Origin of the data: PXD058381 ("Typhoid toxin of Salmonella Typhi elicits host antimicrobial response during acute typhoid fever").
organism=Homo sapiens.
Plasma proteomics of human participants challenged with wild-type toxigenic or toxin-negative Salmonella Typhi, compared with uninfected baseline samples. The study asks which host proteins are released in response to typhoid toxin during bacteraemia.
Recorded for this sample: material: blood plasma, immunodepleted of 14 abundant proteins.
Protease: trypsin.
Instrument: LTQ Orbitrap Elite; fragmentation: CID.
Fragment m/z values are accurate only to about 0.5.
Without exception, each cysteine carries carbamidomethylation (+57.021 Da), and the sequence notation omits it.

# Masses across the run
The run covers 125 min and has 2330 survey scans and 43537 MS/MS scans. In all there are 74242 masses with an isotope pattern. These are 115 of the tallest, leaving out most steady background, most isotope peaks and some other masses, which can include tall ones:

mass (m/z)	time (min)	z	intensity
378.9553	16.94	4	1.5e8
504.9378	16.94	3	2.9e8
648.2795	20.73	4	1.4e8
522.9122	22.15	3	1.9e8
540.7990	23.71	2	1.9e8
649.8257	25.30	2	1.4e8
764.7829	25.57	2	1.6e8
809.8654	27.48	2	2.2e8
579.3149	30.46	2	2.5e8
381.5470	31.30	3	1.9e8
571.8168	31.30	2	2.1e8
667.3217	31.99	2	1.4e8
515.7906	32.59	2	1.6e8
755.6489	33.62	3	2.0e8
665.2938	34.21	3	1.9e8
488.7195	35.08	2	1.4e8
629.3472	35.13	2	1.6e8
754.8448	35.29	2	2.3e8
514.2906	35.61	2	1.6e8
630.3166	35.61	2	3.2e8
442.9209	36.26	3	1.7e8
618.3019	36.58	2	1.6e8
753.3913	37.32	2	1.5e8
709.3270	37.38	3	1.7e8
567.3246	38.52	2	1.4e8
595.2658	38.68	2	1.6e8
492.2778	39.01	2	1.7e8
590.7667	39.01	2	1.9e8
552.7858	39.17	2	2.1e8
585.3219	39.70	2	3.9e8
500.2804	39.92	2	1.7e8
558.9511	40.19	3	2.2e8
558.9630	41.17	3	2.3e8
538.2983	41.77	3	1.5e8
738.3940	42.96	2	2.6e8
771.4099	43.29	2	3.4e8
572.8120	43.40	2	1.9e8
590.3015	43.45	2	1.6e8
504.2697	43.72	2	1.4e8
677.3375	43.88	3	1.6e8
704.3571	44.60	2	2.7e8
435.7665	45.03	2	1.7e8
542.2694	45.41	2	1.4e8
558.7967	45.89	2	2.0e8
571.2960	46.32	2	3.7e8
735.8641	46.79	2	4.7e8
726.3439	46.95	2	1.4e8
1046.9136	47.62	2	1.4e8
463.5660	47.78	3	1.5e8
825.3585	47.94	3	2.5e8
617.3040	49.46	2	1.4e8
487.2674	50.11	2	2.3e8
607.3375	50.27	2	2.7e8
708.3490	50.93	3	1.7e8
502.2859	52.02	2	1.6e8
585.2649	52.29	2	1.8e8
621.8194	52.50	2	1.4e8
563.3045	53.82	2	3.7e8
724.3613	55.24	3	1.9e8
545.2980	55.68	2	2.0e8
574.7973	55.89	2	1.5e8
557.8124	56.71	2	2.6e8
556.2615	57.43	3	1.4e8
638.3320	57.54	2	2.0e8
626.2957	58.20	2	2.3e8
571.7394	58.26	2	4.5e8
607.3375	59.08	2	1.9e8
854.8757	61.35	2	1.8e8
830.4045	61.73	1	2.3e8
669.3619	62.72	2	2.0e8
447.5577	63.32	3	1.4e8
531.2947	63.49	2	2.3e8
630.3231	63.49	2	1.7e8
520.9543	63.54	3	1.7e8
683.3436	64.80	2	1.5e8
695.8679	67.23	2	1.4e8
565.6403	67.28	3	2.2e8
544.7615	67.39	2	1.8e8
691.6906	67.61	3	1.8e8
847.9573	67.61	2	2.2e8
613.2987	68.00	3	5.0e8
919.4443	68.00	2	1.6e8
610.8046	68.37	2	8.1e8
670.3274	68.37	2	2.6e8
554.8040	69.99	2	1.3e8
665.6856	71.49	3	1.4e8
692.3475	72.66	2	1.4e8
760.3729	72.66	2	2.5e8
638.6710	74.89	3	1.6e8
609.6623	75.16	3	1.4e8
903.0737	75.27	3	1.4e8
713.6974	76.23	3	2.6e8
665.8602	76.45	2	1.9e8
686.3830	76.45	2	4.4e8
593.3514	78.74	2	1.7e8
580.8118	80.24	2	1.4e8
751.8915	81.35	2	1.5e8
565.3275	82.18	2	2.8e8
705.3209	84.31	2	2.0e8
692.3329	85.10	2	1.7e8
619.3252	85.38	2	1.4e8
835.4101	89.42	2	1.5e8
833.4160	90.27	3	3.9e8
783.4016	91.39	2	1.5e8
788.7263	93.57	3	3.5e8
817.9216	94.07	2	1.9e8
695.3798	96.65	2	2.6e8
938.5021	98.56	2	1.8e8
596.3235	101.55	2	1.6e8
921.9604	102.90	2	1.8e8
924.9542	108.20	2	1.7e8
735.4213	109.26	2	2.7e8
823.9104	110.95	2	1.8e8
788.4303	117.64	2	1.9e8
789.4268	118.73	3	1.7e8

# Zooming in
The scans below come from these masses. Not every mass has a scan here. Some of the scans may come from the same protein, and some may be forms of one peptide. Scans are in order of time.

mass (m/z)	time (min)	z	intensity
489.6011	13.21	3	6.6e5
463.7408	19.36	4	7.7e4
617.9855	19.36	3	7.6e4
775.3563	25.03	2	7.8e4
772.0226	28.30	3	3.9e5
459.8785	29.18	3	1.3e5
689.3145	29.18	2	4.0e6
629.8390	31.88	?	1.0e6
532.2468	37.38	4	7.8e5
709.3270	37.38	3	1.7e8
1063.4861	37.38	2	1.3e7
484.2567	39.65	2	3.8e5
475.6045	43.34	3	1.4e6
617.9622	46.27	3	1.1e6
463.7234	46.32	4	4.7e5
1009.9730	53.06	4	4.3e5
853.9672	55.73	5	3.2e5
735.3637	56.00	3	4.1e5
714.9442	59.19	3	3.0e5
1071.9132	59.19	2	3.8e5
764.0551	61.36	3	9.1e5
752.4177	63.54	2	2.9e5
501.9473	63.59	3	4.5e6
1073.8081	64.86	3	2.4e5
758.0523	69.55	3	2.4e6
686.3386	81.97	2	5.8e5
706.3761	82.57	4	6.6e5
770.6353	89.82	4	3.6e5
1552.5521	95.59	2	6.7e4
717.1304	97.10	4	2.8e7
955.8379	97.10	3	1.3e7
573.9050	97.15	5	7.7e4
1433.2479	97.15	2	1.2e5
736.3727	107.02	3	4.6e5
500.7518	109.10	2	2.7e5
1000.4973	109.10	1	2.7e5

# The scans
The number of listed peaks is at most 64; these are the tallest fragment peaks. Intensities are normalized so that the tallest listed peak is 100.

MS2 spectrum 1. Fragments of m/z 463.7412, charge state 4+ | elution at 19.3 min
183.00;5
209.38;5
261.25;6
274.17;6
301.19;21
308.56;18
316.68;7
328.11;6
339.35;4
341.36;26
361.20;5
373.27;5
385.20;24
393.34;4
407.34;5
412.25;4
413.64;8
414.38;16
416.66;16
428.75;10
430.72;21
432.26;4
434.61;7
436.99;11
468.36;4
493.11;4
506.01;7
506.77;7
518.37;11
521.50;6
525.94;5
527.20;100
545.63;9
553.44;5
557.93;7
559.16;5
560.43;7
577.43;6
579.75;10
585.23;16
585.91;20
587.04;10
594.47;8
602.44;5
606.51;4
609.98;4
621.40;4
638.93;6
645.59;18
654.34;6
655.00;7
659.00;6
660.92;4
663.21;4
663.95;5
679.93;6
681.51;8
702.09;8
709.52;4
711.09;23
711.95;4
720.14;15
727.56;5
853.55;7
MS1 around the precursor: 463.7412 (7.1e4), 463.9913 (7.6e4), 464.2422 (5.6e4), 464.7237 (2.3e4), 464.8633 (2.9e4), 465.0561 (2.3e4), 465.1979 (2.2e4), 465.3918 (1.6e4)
Matches:
1. DGTPGEKGEKGDPGLIGPK, confident
Identified fragments:
301.19 y3
414.38 y4
681.51 y7
341.36 y7++
579.75 y18+++
274.17 b3
720.14 b15++
711.09 b15-H2O++
527.20 y5 or y16+++

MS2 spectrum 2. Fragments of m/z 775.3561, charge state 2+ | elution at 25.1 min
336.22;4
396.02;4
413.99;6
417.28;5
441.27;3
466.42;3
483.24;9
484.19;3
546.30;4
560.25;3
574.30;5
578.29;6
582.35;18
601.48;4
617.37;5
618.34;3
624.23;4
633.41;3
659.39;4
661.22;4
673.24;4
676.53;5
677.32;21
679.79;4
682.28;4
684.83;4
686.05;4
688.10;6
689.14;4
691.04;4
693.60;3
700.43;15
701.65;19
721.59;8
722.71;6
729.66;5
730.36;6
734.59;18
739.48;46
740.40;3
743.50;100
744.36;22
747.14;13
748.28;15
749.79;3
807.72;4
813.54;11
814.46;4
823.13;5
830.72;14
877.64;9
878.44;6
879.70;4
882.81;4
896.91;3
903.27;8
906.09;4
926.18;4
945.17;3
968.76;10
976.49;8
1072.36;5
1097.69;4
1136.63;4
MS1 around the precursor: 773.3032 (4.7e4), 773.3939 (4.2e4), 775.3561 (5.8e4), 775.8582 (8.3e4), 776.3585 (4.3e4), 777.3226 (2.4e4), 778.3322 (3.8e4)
Matches:
1. [Formyl]-EQQCVIM[Oxidation]AENRK, doubtful
Identified fragments:
417.28 y3
617.37 y5
877.64 y7
976.49 y8
1136.63 y9
413.99 b3
574.30 b4
673.24 b5
396.02 b3-H2O

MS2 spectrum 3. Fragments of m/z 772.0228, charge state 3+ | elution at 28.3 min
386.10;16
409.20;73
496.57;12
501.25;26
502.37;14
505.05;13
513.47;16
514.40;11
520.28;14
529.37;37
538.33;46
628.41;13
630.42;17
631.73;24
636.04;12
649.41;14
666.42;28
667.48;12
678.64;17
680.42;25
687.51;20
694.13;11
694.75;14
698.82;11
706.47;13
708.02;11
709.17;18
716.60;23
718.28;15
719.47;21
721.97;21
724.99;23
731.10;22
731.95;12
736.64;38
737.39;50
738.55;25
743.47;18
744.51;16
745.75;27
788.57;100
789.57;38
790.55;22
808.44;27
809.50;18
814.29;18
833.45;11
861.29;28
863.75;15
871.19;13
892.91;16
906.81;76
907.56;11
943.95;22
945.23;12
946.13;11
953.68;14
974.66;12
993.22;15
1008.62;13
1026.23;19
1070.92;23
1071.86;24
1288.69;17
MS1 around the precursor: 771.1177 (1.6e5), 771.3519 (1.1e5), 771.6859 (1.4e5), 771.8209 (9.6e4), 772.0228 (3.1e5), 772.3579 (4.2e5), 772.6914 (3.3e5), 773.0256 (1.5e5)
Matches:
1. RATTVTGTPCQDW[Dioxidation]AAQEPHR, fairly confident
Identified fragments:
409.20 y3
538.33 y4
666.42 y5
737.39 y6
808.44 y7
529.37 b5
630.42 b6
687.51 b7
788.57 b8
1288.69 b12
953.68 b17++
520.28 y4-H2O
649.41 y5-NH3
667.48 y5 iso1
738.55 y6 iso1
809.50 y7 iso1

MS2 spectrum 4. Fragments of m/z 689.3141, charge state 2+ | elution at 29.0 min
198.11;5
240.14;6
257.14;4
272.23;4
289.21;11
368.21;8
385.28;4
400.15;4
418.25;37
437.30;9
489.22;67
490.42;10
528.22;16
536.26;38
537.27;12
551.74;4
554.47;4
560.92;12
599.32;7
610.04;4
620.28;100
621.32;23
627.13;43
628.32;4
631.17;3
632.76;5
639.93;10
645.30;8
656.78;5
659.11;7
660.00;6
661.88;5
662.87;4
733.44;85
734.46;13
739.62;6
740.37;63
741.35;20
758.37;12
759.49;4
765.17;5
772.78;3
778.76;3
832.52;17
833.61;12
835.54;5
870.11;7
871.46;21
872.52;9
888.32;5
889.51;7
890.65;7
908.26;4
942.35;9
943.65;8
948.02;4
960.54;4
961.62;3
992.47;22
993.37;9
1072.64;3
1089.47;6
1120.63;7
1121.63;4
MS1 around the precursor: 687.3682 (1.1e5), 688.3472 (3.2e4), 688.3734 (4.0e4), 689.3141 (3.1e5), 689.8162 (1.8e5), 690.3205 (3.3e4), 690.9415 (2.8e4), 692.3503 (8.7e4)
Matches:
1. EQQCVIMAENR, confident
Identified fragments:
289.21 y2
418.25 y3
489.22 y4
620.28 y5
733.44 y6
832.52 y7
992.47 y8
1120.63 y9
560.92 y9++
645.30 b5
758.37 b6
889.51 b7
960.54 b8
1089.47 b9
272.23 y2-NH3
400.15 y3-H2O
240.14 b2-H2O
368.21 b3-H2O
528.22 b4-H2O
740.37 b6-H2O
871.46 b7-H2O
942.35 b8-H2O
621.32 y5 iso1
734.46 y6 iso1
759.49 b6 iso1
833.61 y7 iso1
872.52 b7-H2O iso1
961.62 b8 iso1
993.37 y8 iso1
1121.63 y9 iso1

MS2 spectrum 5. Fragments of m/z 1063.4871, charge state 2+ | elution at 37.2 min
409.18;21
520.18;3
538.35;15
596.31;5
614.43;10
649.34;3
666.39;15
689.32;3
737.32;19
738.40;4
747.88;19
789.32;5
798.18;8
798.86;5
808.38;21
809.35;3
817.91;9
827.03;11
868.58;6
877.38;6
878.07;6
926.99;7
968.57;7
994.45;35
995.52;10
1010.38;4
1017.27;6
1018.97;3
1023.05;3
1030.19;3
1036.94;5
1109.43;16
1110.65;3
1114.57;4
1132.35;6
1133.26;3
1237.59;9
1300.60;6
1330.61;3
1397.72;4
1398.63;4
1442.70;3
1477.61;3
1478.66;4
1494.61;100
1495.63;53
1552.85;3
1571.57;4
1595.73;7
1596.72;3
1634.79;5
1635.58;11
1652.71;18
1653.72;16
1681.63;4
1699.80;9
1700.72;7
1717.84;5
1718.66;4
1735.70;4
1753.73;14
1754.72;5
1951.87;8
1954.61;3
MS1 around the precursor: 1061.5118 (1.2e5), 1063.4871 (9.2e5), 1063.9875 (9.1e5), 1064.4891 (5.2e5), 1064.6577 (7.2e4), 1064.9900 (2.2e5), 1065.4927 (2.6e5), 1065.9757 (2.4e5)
Compared with scan 3, this peptide measures about 188.09 Da lighter. Shared peaks include scan 3's y3, y4, y5, y6 and y7.
Matches:
1. ATTVTGTPCQDWAAQEPHR, confident
Identified fragments:
409.18 y3
538.35 y4
666.39 y5
737.32 y6
808.38 y7
994.45 y8
1109.43 y9
1237.59 y10
1397.72 y11
1494.61 y12
747.88 y12++
1595.73 y13
798.18 y13++
1652.71 y14
827.03 y14++
1753.73 y15
877.38 y15++
926.99 y16++
1132.35 b11
1717.84 b16
1951.87 b18
520.18 y4-H2O
649.34 y5-NH3
1477.61 y12-NH3
789.32 y13-H2O++
1634.79 y14-H2O
1635.58 y14-NH3
817.91 y14-H2O++
1735.70 y15-H2O
1018.97 y18-H2O++
614.43 b7-H2O
1114.57 b11-H2O
1300.60 b12-H2O
1442.70 b14-H2O
1571.57 b15-NH3
1699.80 b16-H2O
738.40 y6 iso1
809.35 y7 iso1
995.52 y8 iso1
1133.26 b11 iso1
1398.63 y11 iso1
1478.66 y12-NH3 iso1
1495.63 y12 iso1
1596.72 y13 iso1
1653.72 y14 iso1
1718.66 b16 iso1
1754.72 y15 iso1

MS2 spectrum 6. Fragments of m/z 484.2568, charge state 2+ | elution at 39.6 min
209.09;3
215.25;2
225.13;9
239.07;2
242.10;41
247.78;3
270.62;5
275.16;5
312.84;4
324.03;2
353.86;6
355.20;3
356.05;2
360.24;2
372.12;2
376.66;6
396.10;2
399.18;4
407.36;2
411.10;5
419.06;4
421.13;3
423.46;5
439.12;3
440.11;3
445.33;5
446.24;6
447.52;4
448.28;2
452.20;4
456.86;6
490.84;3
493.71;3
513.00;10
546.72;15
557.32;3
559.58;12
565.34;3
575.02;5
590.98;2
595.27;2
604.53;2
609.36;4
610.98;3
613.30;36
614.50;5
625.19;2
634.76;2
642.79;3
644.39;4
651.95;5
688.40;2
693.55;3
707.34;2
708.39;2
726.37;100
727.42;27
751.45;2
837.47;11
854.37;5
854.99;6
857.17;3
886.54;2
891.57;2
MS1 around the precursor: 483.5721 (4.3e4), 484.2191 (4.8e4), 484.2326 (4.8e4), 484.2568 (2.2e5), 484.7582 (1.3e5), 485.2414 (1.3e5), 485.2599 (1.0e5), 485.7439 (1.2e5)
Matches:
1. IQLSDYTK, leaning
Identified fragments:
411.10 y3
613.30 y5
726.37 y6
854.37 y7
242.10 b2
355.20 b3
557.32 b5
595.27 y5-H2O
708.39 y6-H2O
837.47 y7-NH3
225.13 b2-NH3
727.42 y6 iso1

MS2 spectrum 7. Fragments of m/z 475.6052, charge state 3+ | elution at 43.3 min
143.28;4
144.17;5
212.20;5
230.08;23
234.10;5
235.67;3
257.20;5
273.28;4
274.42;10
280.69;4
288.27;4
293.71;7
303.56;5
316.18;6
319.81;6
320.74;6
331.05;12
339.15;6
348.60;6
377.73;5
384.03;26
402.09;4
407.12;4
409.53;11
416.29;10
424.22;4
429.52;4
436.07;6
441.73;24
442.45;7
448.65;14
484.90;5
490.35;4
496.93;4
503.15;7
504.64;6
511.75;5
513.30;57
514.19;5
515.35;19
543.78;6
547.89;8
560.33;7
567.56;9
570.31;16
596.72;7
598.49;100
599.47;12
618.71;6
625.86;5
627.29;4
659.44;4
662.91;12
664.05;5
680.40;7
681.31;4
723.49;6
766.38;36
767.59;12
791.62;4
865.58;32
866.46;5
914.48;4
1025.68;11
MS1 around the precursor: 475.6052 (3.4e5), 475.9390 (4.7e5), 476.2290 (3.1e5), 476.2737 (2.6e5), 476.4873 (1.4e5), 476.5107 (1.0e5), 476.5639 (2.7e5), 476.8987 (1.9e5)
Matches:
1. TKGLCVAT[Dehydrated]PVQLR, fairly confident
Identified fragments:
288.27 y2
416.29 y3
515.35 y4
766.38 y7
384.03 y7++
865.58 y8
1025.68 y9
513.30 y9++
570.31 y10++
598.49 y11++
230.08 b2
560.33 b5
280.69 b5++
659.44 b6
625.86 b12++
212.20 b2-H2O
866.46 y8 iso1

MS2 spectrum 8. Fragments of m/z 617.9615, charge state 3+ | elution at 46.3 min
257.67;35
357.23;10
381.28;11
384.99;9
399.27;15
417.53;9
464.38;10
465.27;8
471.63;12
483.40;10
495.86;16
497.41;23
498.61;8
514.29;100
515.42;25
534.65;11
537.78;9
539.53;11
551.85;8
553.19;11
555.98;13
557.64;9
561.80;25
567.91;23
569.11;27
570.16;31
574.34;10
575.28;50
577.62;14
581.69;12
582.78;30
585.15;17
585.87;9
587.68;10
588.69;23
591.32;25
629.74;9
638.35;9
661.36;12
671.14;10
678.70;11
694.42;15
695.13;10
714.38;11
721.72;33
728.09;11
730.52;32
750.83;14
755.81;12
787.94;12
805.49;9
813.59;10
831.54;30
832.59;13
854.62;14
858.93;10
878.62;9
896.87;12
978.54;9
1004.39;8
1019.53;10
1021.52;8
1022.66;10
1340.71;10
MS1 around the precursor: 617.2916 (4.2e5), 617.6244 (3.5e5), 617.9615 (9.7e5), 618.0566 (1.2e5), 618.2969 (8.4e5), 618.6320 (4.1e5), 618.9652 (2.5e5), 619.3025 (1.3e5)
Matches:
1. ELRPW[Dioxidation]CFTTDPNKR, fairly confident
Identified fragments:
417.53 y3
514.29 y4
257.67 y4++
730.52 y6
831.54 y7
978.54 y8
570.16 y9++
678.70 y10++
805.49 y12++
575.28 y13+++
399.27 b3
714.38 b5
1021.52 b7
561.80 b8++
381.28 b3-H2O
515.42 y4 iso1
832.59 y7 iso1

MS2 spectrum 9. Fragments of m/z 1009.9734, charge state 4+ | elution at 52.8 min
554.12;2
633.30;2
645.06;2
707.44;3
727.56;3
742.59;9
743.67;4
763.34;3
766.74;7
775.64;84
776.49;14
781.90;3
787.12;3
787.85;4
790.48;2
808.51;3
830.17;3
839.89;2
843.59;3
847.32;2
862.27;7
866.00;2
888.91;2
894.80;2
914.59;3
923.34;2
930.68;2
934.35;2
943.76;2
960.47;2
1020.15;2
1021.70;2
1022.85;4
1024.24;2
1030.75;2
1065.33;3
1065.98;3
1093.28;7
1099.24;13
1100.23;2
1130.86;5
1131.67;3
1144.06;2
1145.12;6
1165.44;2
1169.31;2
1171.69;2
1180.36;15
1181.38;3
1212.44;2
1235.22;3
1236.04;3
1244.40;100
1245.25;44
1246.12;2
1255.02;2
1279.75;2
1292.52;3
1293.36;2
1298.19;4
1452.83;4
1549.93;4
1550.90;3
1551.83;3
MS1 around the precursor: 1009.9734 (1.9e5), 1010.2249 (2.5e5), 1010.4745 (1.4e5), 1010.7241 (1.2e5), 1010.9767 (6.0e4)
Matches:
1. SLPMDHPDSSQHGPPFEGQSQVQPPPSQEATPLQQEK via the M+1 peak, fairly confident
Identified fragments:
742.59 y6
843.59 y7
914.59 y8
1171.69 y10
1452.83 y13
1549.93 y14
775.64 y14++
930.68 b17++
1180.36 b22++
1244.40 b23++
1099.24 b31+++
743.67 y6 iso1
1550.90 y14 iso1

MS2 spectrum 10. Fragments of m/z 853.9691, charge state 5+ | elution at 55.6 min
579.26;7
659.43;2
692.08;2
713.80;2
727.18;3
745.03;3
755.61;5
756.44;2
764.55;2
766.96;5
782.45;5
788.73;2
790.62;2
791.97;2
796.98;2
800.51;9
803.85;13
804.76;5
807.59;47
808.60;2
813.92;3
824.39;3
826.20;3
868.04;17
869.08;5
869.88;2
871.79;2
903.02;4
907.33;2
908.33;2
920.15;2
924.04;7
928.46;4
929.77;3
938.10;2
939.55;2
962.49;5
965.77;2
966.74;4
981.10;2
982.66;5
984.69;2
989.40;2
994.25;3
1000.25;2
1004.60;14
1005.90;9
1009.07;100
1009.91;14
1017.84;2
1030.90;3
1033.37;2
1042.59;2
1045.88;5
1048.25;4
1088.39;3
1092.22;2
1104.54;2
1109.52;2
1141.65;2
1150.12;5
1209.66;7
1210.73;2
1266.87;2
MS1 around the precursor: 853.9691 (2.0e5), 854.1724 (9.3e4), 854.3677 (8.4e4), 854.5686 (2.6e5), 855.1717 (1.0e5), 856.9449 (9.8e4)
Matches:
1. FSPATHPSEGLEENYCRN[Deamidated]PDNDPQGPWCYTTDPEKR, doubtful
2. FSPATHPSEGLEEN[Deamidated]YCRNPDNDPQGPWCYTTDPEKR, doubtful
3. FSPATHPSEGLEENYCR[Deamidated]NPDNDPQGPWCYTTDPEKR, doubtful
4. FSPATHPSEGLEENYCRNPDNDPQGPWCYTTDPEKR via the M+1 peak, doubtful
Identified fragments for the leading candidate:
868.04 y14++
800.51 b21-H2O+++

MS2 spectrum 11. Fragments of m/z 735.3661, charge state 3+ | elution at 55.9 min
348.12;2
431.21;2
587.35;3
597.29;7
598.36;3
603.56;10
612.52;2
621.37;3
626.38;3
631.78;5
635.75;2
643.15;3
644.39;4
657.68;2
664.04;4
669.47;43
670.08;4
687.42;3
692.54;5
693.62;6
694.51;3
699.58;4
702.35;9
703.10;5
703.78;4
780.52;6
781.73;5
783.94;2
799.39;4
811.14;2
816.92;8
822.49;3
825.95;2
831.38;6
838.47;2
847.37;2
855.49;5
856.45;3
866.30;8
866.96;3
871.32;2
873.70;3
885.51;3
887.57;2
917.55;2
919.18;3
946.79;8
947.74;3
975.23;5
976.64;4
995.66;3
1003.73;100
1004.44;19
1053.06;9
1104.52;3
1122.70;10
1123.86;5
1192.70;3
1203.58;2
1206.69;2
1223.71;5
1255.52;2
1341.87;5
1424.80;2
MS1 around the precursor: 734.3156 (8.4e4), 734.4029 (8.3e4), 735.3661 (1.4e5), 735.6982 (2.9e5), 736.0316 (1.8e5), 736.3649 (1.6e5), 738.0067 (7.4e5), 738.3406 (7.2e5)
Matches: unidentified

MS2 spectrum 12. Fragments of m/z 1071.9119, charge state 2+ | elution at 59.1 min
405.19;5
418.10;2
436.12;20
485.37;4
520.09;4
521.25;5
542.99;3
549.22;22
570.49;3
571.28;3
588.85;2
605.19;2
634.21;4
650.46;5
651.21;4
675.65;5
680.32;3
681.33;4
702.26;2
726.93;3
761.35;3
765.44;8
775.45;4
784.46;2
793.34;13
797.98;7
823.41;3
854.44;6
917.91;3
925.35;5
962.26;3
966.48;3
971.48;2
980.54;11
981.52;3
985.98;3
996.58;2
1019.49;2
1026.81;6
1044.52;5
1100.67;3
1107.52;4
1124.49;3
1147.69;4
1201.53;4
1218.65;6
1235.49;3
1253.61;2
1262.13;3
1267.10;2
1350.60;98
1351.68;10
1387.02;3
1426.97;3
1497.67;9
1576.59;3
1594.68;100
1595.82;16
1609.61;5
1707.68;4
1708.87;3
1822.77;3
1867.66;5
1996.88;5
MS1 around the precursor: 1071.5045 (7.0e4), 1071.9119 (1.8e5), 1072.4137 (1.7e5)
Matches:
1. CCDLPFPEQACCAEEEK, confident
Identified fragments:
405.19 y3
605.19 y5
925.35 y7
1124.49 y9
1253.61 y10
1350.60 y11
1497.67 y12
1594.68 y13
797.98 y13++
1707.68 y14
854.44 y14++
1822.77 y15
436.12 b3
549.22 b4
793.34 b6
1019.49 b8
1218.65 b10
1609.61 b13
1867.66 b15
1996.88 b16
1107.52 y9-NH3
1235.49 y10-H2O
1576.59 y13-H2O
418.10 b3-H2O
775.45 b6-H2O
1201.53 b10-NH3
521.25 a4
1351.68 y11 iso1
1595.82 y13 iso1
1708.87 y14 iso1

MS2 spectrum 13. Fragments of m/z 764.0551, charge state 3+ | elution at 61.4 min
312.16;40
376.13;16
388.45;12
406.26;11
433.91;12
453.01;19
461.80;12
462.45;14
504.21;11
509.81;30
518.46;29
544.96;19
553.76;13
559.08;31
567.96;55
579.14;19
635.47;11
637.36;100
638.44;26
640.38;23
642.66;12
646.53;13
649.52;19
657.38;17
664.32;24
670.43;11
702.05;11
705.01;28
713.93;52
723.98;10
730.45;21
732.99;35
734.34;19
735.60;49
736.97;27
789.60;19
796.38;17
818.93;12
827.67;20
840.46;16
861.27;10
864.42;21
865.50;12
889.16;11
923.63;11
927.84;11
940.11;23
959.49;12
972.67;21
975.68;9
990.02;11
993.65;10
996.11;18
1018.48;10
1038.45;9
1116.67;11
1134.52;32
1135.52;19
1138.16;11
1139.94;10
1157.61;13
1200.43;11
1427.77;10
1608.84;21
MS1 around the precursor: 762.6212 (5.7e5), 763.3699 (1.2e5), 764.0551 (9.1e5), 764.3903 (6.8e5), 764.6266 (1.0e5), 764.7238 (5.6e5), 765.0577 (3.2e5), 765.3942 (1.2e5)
Matches:
1. EGAIHREELVYELNPLDHR, confident
Identified fragments:
312.16 y2
637.36 y5
376.13 y6++
864.42 y7
702.05 y17+++
664.32 b6
461.80 b8++
518.46 b9++
1134.52 b10
567.96 b10++
649.52 b11++
713.93 b12++
827.67 b14++
990.02 b17++
734.34 y6-NH3
1018.48 b9-NH3
640.38 b11-H2O++
705.01 b12-H2O++
923.63 b16-H2O++
638.44 y5 iso1
865.50 y7 iso1
1135.52 b10 iso1

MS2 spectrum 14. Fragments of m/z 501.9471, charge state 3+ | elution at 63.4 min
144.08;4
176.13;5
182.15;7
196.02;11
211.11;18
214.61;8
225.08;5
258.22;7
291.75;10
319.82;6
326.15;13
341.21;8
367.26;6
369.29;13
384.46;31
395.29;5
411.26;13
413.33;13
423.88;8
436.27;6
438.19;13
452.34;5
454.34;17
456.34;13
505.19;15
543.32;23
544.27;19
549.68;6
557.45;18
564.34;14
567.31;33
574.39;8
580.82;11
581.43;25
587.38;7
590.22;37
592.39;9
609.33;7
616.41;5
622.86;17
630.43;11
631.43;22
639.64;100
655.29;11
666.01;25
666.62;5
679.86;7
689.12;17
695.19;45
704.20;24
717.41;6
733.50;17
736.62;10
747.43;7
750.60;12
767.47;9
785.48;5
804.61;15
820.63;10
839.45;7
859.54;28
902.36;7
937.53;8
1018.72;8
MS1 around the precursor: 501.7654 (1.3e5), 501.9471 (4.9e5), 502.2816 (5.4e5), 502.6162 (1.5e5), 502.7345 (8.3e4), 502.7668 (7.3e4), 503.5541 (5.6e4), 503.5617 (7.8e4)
Matches:
1. PEVQLVAHSPWLK, confident
Identified fragments:
543.32 y4
630.43 y5
767.47 y6
384.46 y6++
937.53 y8
590.22 y10++
639.64 y11++
704.20 y12++
326.15 b3
454.34 b4
567.31 b5
369.29 b7++
438.19 b8++
622.86 b11++
679.86 b12++
580.82 y10-H2O++
436.27 b4-H2O

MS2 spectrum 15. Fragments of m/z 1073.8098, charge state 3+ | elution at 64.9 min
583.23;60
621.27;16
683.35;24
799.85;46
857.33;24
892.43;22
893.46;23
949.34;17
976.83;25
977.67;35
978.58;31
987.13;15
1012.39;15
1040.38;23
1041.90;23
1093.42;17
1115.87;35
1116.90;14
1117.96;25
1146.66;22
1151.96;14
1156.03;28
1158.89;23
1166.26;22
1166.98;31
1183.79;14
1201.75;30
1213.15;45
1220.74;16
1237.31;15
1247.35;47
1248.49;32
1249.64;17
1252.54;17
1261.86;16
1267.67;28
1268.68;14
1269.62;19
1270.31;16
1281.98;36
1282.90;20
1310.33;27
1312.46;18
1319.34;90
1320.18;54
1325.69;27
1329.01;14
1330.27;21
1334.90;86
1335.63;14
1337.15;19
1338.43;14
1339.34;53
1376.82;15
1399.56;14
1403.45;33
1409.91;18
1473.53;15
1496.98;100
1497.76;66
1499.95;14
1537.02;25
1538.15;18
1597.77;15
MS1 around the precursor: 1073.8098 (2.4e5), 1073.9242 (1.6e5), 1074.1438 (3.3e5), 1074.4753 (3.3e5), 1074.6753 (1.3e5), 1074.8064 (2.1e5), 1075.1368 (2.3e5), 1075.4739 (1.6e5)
Matches:
1. VQSTELCAGHLAGGTDSCQGD[Dehydrated]SGGPLVCFEK, tentative
2. VQSTELCAGHLAGGTD[Dehydrated]SCQGDSGGPLVCFEK, doubtful
3. VQSTELCAGHLAGGTDS[Dehydrated]CQGDSGGPLVCFEK, doubtful
4. VQSTELCAGHLAGGT[Dehydrated]DSCQGDSGGPLVCFEK, doubtful
The site of the modification is ambiguous.
Identified fragments for the leading candidate:
583.23 y4
892.43 y7
949.34 y8
1093.42 y10
1247.35 y12
976.83 y19++
1012.39 y20++
1166.26 y23++
1201.75 y24++
1281.98 y25++
1338.43 y26++
1496.98 y29++
1267.67 b12
1597.77 b16
799.85 b16++
987.13 b19++
1213.15 b25++
1269.62 b26++
1319.34 b27++
1399.56 b28++
1537.02 b30++
1248.49 y12 iso1
1268.68 b12 iso1

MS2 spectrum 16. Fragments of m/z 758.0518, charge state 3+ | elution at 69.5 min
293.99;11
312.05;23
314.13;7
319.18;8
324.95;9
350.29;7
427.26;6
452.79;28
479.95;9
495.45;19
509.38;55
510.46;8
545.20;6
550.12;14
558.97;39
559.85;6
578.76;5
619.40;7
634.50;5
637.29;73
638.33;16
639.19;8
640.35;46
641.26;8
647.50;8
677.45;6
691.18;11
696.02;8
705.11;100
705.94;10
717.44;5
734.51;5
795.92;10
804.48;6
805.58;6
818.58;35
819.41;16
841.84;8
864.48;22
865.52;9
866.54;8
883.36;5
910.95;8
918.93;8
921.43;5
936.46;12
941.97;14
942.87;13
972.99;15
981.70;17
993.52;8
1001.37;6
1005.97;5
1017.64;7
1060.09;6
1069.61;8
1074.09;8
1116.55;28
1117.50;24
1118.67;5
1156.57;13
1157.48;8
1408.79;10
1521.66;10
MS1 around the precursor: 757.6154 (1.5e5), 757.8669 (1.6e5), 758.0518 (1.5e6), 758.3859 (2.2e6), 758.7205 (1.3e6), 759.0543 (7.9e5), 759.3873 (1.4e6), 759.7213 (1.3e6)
Matches:
1. EGAIHRE[Dehydrated]ELVYELNPLDHR, doubtful
2. EGAIHREE[Dehydrated]LVYELNPLDHR, doubtful
3. E[Dehydrated]GAIHREELVYELNPLDHR, doubtful
The site of the modification is ambiguous.
Identified fragments for the leading candidate:
312.05 y2
427.26 y3
637.29 y5
319.18 y5++
864.48 y7
993.52 y8
1156.57 y9
578.76 y9++
452.79 b8++
1017.64 b9
509.38 b9++
1116.55 b10
558.97 b10++
640.35 b11++
1408.79 b12
705.11 b12++
1521.66 b13
818.58 b14++
795.92 y13-H2O++
696.02 b12-H2O++ or y17+++
638.33 y5 iso1
865.52 y7 iso1
1117.50 b10 iso1
1157.48 y9 iso1

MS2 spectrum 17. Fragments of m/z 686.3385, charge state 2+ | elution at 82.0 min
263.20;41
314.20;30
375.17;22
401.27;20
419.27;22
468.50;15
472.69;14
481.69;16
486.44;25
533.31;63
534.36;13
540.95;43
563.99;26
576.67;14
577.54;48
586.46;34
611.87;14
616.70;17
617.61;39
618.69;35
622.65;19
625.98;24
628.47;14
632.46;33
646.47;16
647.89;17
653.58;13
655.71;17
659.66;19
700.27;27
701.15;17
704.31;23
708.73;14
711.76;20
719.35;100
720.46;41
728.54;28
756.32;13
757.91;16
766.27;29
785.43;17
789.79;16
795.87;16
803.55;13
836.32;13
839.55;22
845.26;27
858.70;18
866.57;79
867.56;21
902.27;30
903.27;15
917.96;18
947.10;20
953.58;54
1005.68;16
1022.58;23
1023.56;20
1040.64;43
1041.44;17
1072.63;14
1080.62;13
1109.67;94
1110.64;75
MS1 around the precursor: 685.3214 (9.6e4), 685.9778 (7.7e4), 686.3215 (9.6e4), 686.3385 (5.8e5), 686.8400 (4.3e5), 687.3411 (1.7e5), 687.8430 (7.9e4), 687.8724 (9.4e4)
Matches:
1. MSLSSFSVNRPF, confident
Identified fragments:
263.20 y2
533.31 y4
632.46 y5
719.35 y6
866.57 y7
953.58 y8
1040.64 y9
577.54 y10++
839.55 b8
1109.67 b10
1022.58 y9-H2O
314.20 b3-H2O
401.27 b4-H2O
419.27 b4 or y3
534.36 y4 iso1
720.46 y6 iso1
867.56 y7 iso1
1110.64 b10 iso1

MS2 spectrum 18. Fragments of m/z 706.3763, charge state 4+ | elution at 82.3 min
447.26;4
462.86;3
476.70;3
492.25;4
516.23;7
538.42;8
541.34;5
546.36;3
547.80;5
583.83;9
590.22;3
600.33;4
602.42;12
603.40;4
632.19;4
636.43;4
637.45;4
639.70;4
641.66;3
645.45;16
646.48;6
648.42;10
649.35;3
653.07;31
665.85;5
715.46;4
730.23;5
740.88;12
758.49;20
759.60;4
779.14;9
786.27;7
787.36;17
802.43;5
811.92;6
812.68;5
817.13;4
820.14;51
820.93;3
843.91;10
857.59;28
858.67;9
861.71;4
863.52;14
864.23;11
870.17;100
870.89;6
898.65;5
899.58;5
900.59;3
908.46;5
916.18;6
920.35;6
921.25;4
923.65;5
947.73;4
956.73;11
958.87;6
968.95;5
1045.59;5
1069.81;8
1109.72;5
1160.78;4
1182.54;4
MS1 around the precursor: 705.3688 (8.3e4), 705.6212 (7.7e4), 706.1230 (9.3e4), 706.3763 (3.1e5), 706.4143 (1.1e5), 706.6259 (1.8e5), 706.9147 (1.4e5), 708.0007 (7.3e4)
Matches: unknown

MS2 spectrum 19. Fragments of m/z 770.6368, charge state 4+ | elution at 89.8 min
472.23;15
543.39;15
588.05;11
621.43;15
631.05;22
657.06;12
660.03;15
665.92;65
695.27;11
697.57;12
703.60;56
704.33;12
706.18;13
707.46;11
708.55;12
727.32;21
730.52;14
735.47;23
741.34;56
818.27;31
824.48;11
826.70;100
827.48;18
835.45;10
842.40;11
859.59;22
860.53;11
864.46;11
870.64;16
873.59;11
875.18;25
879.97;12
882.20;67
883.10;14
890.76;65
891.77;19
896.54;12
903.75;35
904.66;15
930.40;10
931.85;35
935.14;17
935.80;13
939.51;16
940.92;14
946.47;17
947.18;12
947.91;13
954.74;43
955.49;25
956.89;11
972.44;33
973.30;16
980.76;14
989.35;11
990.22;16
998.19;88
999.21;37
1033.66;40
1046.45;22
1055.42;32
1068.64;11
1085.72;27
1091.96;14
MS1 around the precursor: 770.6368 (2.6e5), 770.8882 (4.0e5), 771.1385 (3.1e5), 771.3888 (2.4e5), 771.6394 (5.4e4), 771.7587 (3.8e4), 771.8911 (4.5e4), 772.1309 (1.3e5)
Matches: no peptide assigned

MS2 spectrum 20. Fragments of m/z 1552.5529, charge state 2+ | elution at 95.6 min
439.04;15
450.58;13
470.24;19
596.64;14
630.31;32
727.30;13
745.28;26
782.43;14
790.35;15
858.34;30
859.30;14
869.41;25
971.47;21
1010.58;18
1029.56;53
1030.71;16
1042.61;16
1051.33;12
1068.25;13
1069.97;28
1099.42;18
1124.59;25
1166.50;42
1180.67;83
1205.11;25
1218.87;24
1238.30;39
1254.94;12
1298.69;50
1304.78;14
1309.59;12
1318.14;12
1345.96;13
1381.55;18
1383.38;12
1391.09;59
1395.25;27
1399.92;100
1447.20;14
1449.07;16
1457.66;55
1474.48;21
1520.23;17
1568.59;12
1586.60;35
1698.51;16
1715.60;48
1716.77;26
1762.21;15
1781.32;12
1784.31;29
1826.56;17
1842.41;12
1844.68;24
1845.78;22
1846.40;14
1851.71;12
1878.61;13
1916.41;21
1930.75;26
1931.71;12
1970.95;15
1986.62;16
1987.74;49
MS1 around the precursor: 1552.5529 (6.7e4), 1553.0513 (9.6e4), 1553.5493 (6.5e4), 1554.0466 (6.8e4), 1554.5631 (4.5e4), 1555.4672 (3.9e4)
Matches:
1. [Formyl]-YDYCDILECEEECMHCSGENYDGK, fairly confident
Identified fragments:
782.43 y7
869.41 y8
1029.56 y9
1166.50 y10
1457.66 y12
1586.60 y13
1715.60 y14
1844.68 y15
1180.67 y19++
1238.30 y20++
1318.14 y21++
1399.92 y22++
470.24 b3
630.31 b4
745.28 b5
858.34 b6
971.47 b7
1254.94 b19++
1568.59 y13-H2O
1987.74 y16-NH3
727.30 b5-H2O
859.30 b6 iso1
1030.71 y9 iso1
1716.77 y14 iso1
1845.78 y15 iso1

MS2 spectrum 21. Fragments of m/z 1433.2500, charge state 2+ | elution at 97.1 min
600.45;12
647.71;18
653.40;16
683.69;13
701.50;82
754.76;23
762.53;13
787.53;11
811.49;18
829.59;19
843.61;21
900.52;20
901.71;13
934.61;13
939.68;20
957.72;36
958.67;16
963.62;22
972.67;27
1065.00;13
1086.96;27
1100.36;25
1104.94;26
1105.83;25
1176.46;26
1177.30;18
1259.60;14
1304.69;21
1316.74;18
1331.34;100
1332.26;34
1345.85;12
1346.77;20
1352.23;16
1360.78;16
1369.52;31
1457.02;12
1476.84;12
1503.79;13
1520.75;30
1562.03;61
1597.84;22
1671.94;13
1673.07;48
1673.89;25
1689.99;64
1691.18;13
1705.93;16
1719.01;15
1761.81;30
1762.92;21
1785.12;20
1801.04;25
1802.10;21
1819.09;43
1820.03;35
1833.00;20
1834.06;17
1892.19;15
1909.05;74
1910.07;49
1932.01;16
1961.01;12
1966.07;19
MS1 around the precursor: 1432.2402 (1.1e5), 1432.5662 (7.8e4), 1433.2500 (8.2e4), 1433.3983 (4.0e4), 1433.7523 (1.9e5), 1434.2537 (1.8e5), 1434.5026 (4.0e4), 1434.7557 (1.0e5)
Matches:
1. GFPIKEDFLEQSEQLFGAKPVSLTGK, fairly confident
Identified fragments:
701.50 y7
829.59 y8
900.52 y9
957.72 y10
1104.94 y11
1345.85 y13
1562.03 y15
1689.99 y16
1819.09 y17
1932.01 y18
1331.34 y24++
787.53 b7
934.61 b8
1176.46 b10
1304.69 b11
1520.75 b13
1761.81 b15
1909.05 b16
1966.07 b17
811.49 y8-H2O
939.68 y10-H2O
1671.94 y16-H2O
1801.04 y17-H2O
1503.79 b13-NH3
901.71 y9 iso1
958.67 y10 iso1
1177.30 b10 iso1
1691.18 y16 iso1
1762.92 b15 iso1
1802.10 y17-H2O iso1
1820.03 y17 iso1
1910.07 b16 iso1

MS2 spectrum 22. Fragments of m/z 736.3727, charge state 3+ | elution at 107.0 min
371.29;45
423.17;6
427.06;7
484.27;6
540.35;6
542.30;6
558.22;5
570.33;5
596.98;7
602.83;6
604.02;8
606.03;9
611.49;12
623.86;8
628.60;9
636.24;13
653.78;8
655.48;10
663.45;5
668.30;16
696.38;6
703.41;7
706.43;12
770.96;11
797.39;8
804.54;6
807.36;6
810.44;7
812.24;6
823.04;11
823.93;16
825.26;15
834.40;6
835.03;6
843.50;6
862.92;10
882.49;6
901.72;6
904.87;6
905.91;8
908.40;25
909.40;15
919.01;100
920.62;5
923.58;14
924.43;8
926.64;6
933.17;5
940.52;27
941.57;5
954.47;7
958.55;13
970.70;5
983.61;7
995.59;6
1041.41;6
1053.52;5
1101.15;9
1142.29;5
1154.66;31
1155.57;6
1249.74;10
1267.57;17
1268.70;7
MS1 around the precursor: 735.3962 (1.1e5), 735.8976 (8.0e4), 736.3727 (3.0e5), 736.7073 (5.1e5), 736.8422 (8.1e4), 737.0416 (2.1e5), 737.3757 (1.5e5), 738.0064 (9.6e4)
Matches:
1. ALEILQEEDLIDED[Dehydrated]DIPVR, tentative
2. ALEILQEEDLIDEDD[Dehydrated]IPVR, doubtful
3. ALEILQEEDLID[Dehydrated]EDDIPVR, doubtful
The site of the modification is ambiguous.
Identified fragments for the leading candidate:
371.29 y3
484.27 y4
696.38 y6
825.26 y7
940.52 y8
1053.52 y9
834.40 y14++
427.06 b4
540.35 b5
668.30 b6
797.39 b7
926.64 b8
1041.41 b9
1154.66 b10
1267.57 b11
919.01 b16++
807.36 y7-H2O
908.40 b8-H2O
958.55 b17-H2O++
909.40 b8-H2O iso1
941.57 y8 iso1
1155.57 b10 iso1
1268.70 b11 iso1

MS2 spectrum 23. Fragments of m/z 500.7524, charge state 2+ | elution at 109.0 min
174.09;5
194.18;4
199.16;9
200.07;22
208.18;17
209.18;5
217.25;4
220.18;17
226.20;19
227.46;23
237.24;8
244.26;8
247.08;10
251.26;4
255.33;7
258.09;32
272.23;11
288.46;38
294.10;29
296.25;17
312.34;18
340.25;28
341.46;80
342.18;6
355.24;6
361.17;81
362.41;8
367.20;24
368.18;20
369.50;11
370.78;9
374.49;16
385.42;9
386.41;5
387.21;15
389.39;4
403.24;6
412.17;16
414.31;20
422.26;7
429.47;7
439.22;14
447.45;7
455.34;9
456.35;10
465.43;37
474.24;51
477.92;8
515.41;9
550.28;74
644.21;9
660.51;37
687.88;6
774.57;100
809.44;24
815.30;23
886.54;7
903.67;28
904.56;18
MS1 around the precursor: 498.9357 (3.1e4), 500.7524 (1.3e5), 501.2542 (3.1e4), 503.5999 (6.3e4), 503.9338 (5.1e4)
Matches:
1. PENWLWR, fairly confident
Identified fragments:
361.17 y2
474.24 y3
660.51 y4
774.57 y5
903.67 y6
227.46 b2
341.46 b3
456.35 y3-H2O
886.54 y6-NH3
809.44 b6-NH3
199.16 a2
904.56 y6 iso1

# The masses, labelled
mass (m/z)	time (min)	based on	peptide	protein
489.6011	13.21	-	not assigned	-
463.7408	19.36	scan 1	DGTPGEKGEKGDPGLIGPK	ADIPOQ
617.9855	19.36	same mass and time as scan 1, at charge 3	DGTPGEKGEKGDPGLIGPK	ADIPOQ
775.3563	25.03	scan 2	[Formyl]-EQQCVIM[Oxidation]AENRK (only a guess)	PLG (or a close relative), if the peptide is right
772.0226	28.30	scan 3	RATTVTGTPCQDW[Dioxidation]AAQEPHR	PLG
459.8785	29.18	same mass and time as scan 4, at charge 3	EQQCVIMAENR	PLG (or a close relative)
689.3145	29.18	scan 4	EQQCVIMAENR	PLG (or a close relative)
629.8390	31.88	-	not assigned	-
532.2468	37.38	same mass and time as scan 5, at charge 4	ATTVTGTPCQDWAAQEPHR	PLG
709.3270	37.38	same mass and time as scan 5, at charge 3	ATTVTGTPCQDWAAQEPHR	PLG
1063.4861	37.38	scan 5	ATTVTGTPCQDWAAQEPHR	PLG
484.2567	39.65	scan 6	IQLSDYTK (uncertain)	DPP4, if the peptide is right
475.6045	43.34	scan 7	TKGLCVAT[Dehydrated]PVQLR	C4B (or a close relative)
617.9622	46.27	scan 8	ELRPW[Dioxidation]CFTTDPNKR	PLG
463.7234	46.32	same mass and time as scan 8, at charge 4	ELRPW[Dioxidation]CFTTDPNKR	PLG
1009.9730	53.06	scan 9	SLPMDHPDSSQHGPPFEGQSQVQPPPSQEATPLQQEK via the M+1 peak	ECM1
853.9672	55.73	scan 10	FSPATHPSEGLEENYCRN[Deamidated]PDNDPQGPWCYTTDPEKR (only a guess)	PLG, if the peptide is right
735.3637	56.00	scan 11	not assigned	-
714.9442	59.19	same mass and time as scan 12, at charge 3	CCDLPFPEQACCAEEEK	ECM1
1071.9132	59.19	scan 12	CCDLPFPEQACCAEEEK	ECM1
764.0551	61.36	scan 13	EGAIHREELVYELNPLDHR	C4B (or a close relative)
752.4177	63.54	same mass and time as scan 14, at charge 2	PEVQLVAHSPWLK	C4B (or a close relative)
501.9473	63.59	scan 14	PEVQLVAHSPWLK	C4B (or a close relative)
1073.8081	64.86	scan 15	VQSTELCAGHLAGGTDSCQGD[Dehydrated]SGGPLVCFEK (site uncertain)	PLG
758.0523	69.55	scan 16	EGAIHRE[Dehydrated]ELVYELNPLDHR (site uncertain)	C4B (or a close relative)
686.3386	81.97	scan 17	MSLSSFSVNRPF	SERPINF2
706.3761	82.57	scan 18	not assigned	-
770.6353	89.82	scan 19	not assigned	-
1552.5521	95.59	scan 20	[Formyl]-YDYCDILECEEECMHCSGENYDGK	PLG
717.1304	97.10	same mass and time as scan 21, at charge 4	GFPIKEDFLEQSEQLFGAKPVSLTGK	SERPINF2
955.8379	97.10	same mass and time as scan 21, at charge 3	GFPIKEDFLEQSEQLFGAKPVSLTGK	SERPINF2
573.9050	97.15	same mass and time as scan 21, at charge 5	GFPIKEDFLEQSEQLFGAKPVSLTGK	SERPINF2
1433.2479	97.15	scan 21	GFPIKEDFLEQSEQLFGAKPVSLTGK	SERPINF2
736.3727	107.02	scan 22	ALEILQEEDLIDED[Dehydrated]DIPVR (site uncertain)	C4B (or a close relative)
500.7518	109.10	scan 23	PENWLWR	C4B (or a close relative)
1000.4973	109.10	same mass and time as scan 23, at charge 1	PENWLWR	C4B (or a close relative)

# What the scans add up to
- Scans 3, 4, 5, 8, 15 and 20: 6 peptides of Plasminogen (PLG, P00747). These scans cover residues 70-80, 173-196, 240-253, 493-512 and 739-769 of its 810 residues. 1 of the peptides could also come from a close relative. Scans 2 and 10 may belong here too.
- Scans 7, 13, 14, 16, 22 and 23: 5 peptides of Complement C4-B (C4B, P0C0L5). These scans cover residues 106-118, 757-775, 779-785, 816-828 and 936-954 of its 1744 residues. Each could also come from a close relative.
- Scans 9 and 12: 2 peptides of Extracellular matrix protein 1 (ECM1, Q16610). These scans cover residues 54-90 and 449-465 of its 540 residues.
- Scans 17 and 21: 2 peptides of Alpha-2-antiplasmin (SERPINF2, P08697). These scans cover residues 171-196 and 404-415 of its 491 residues.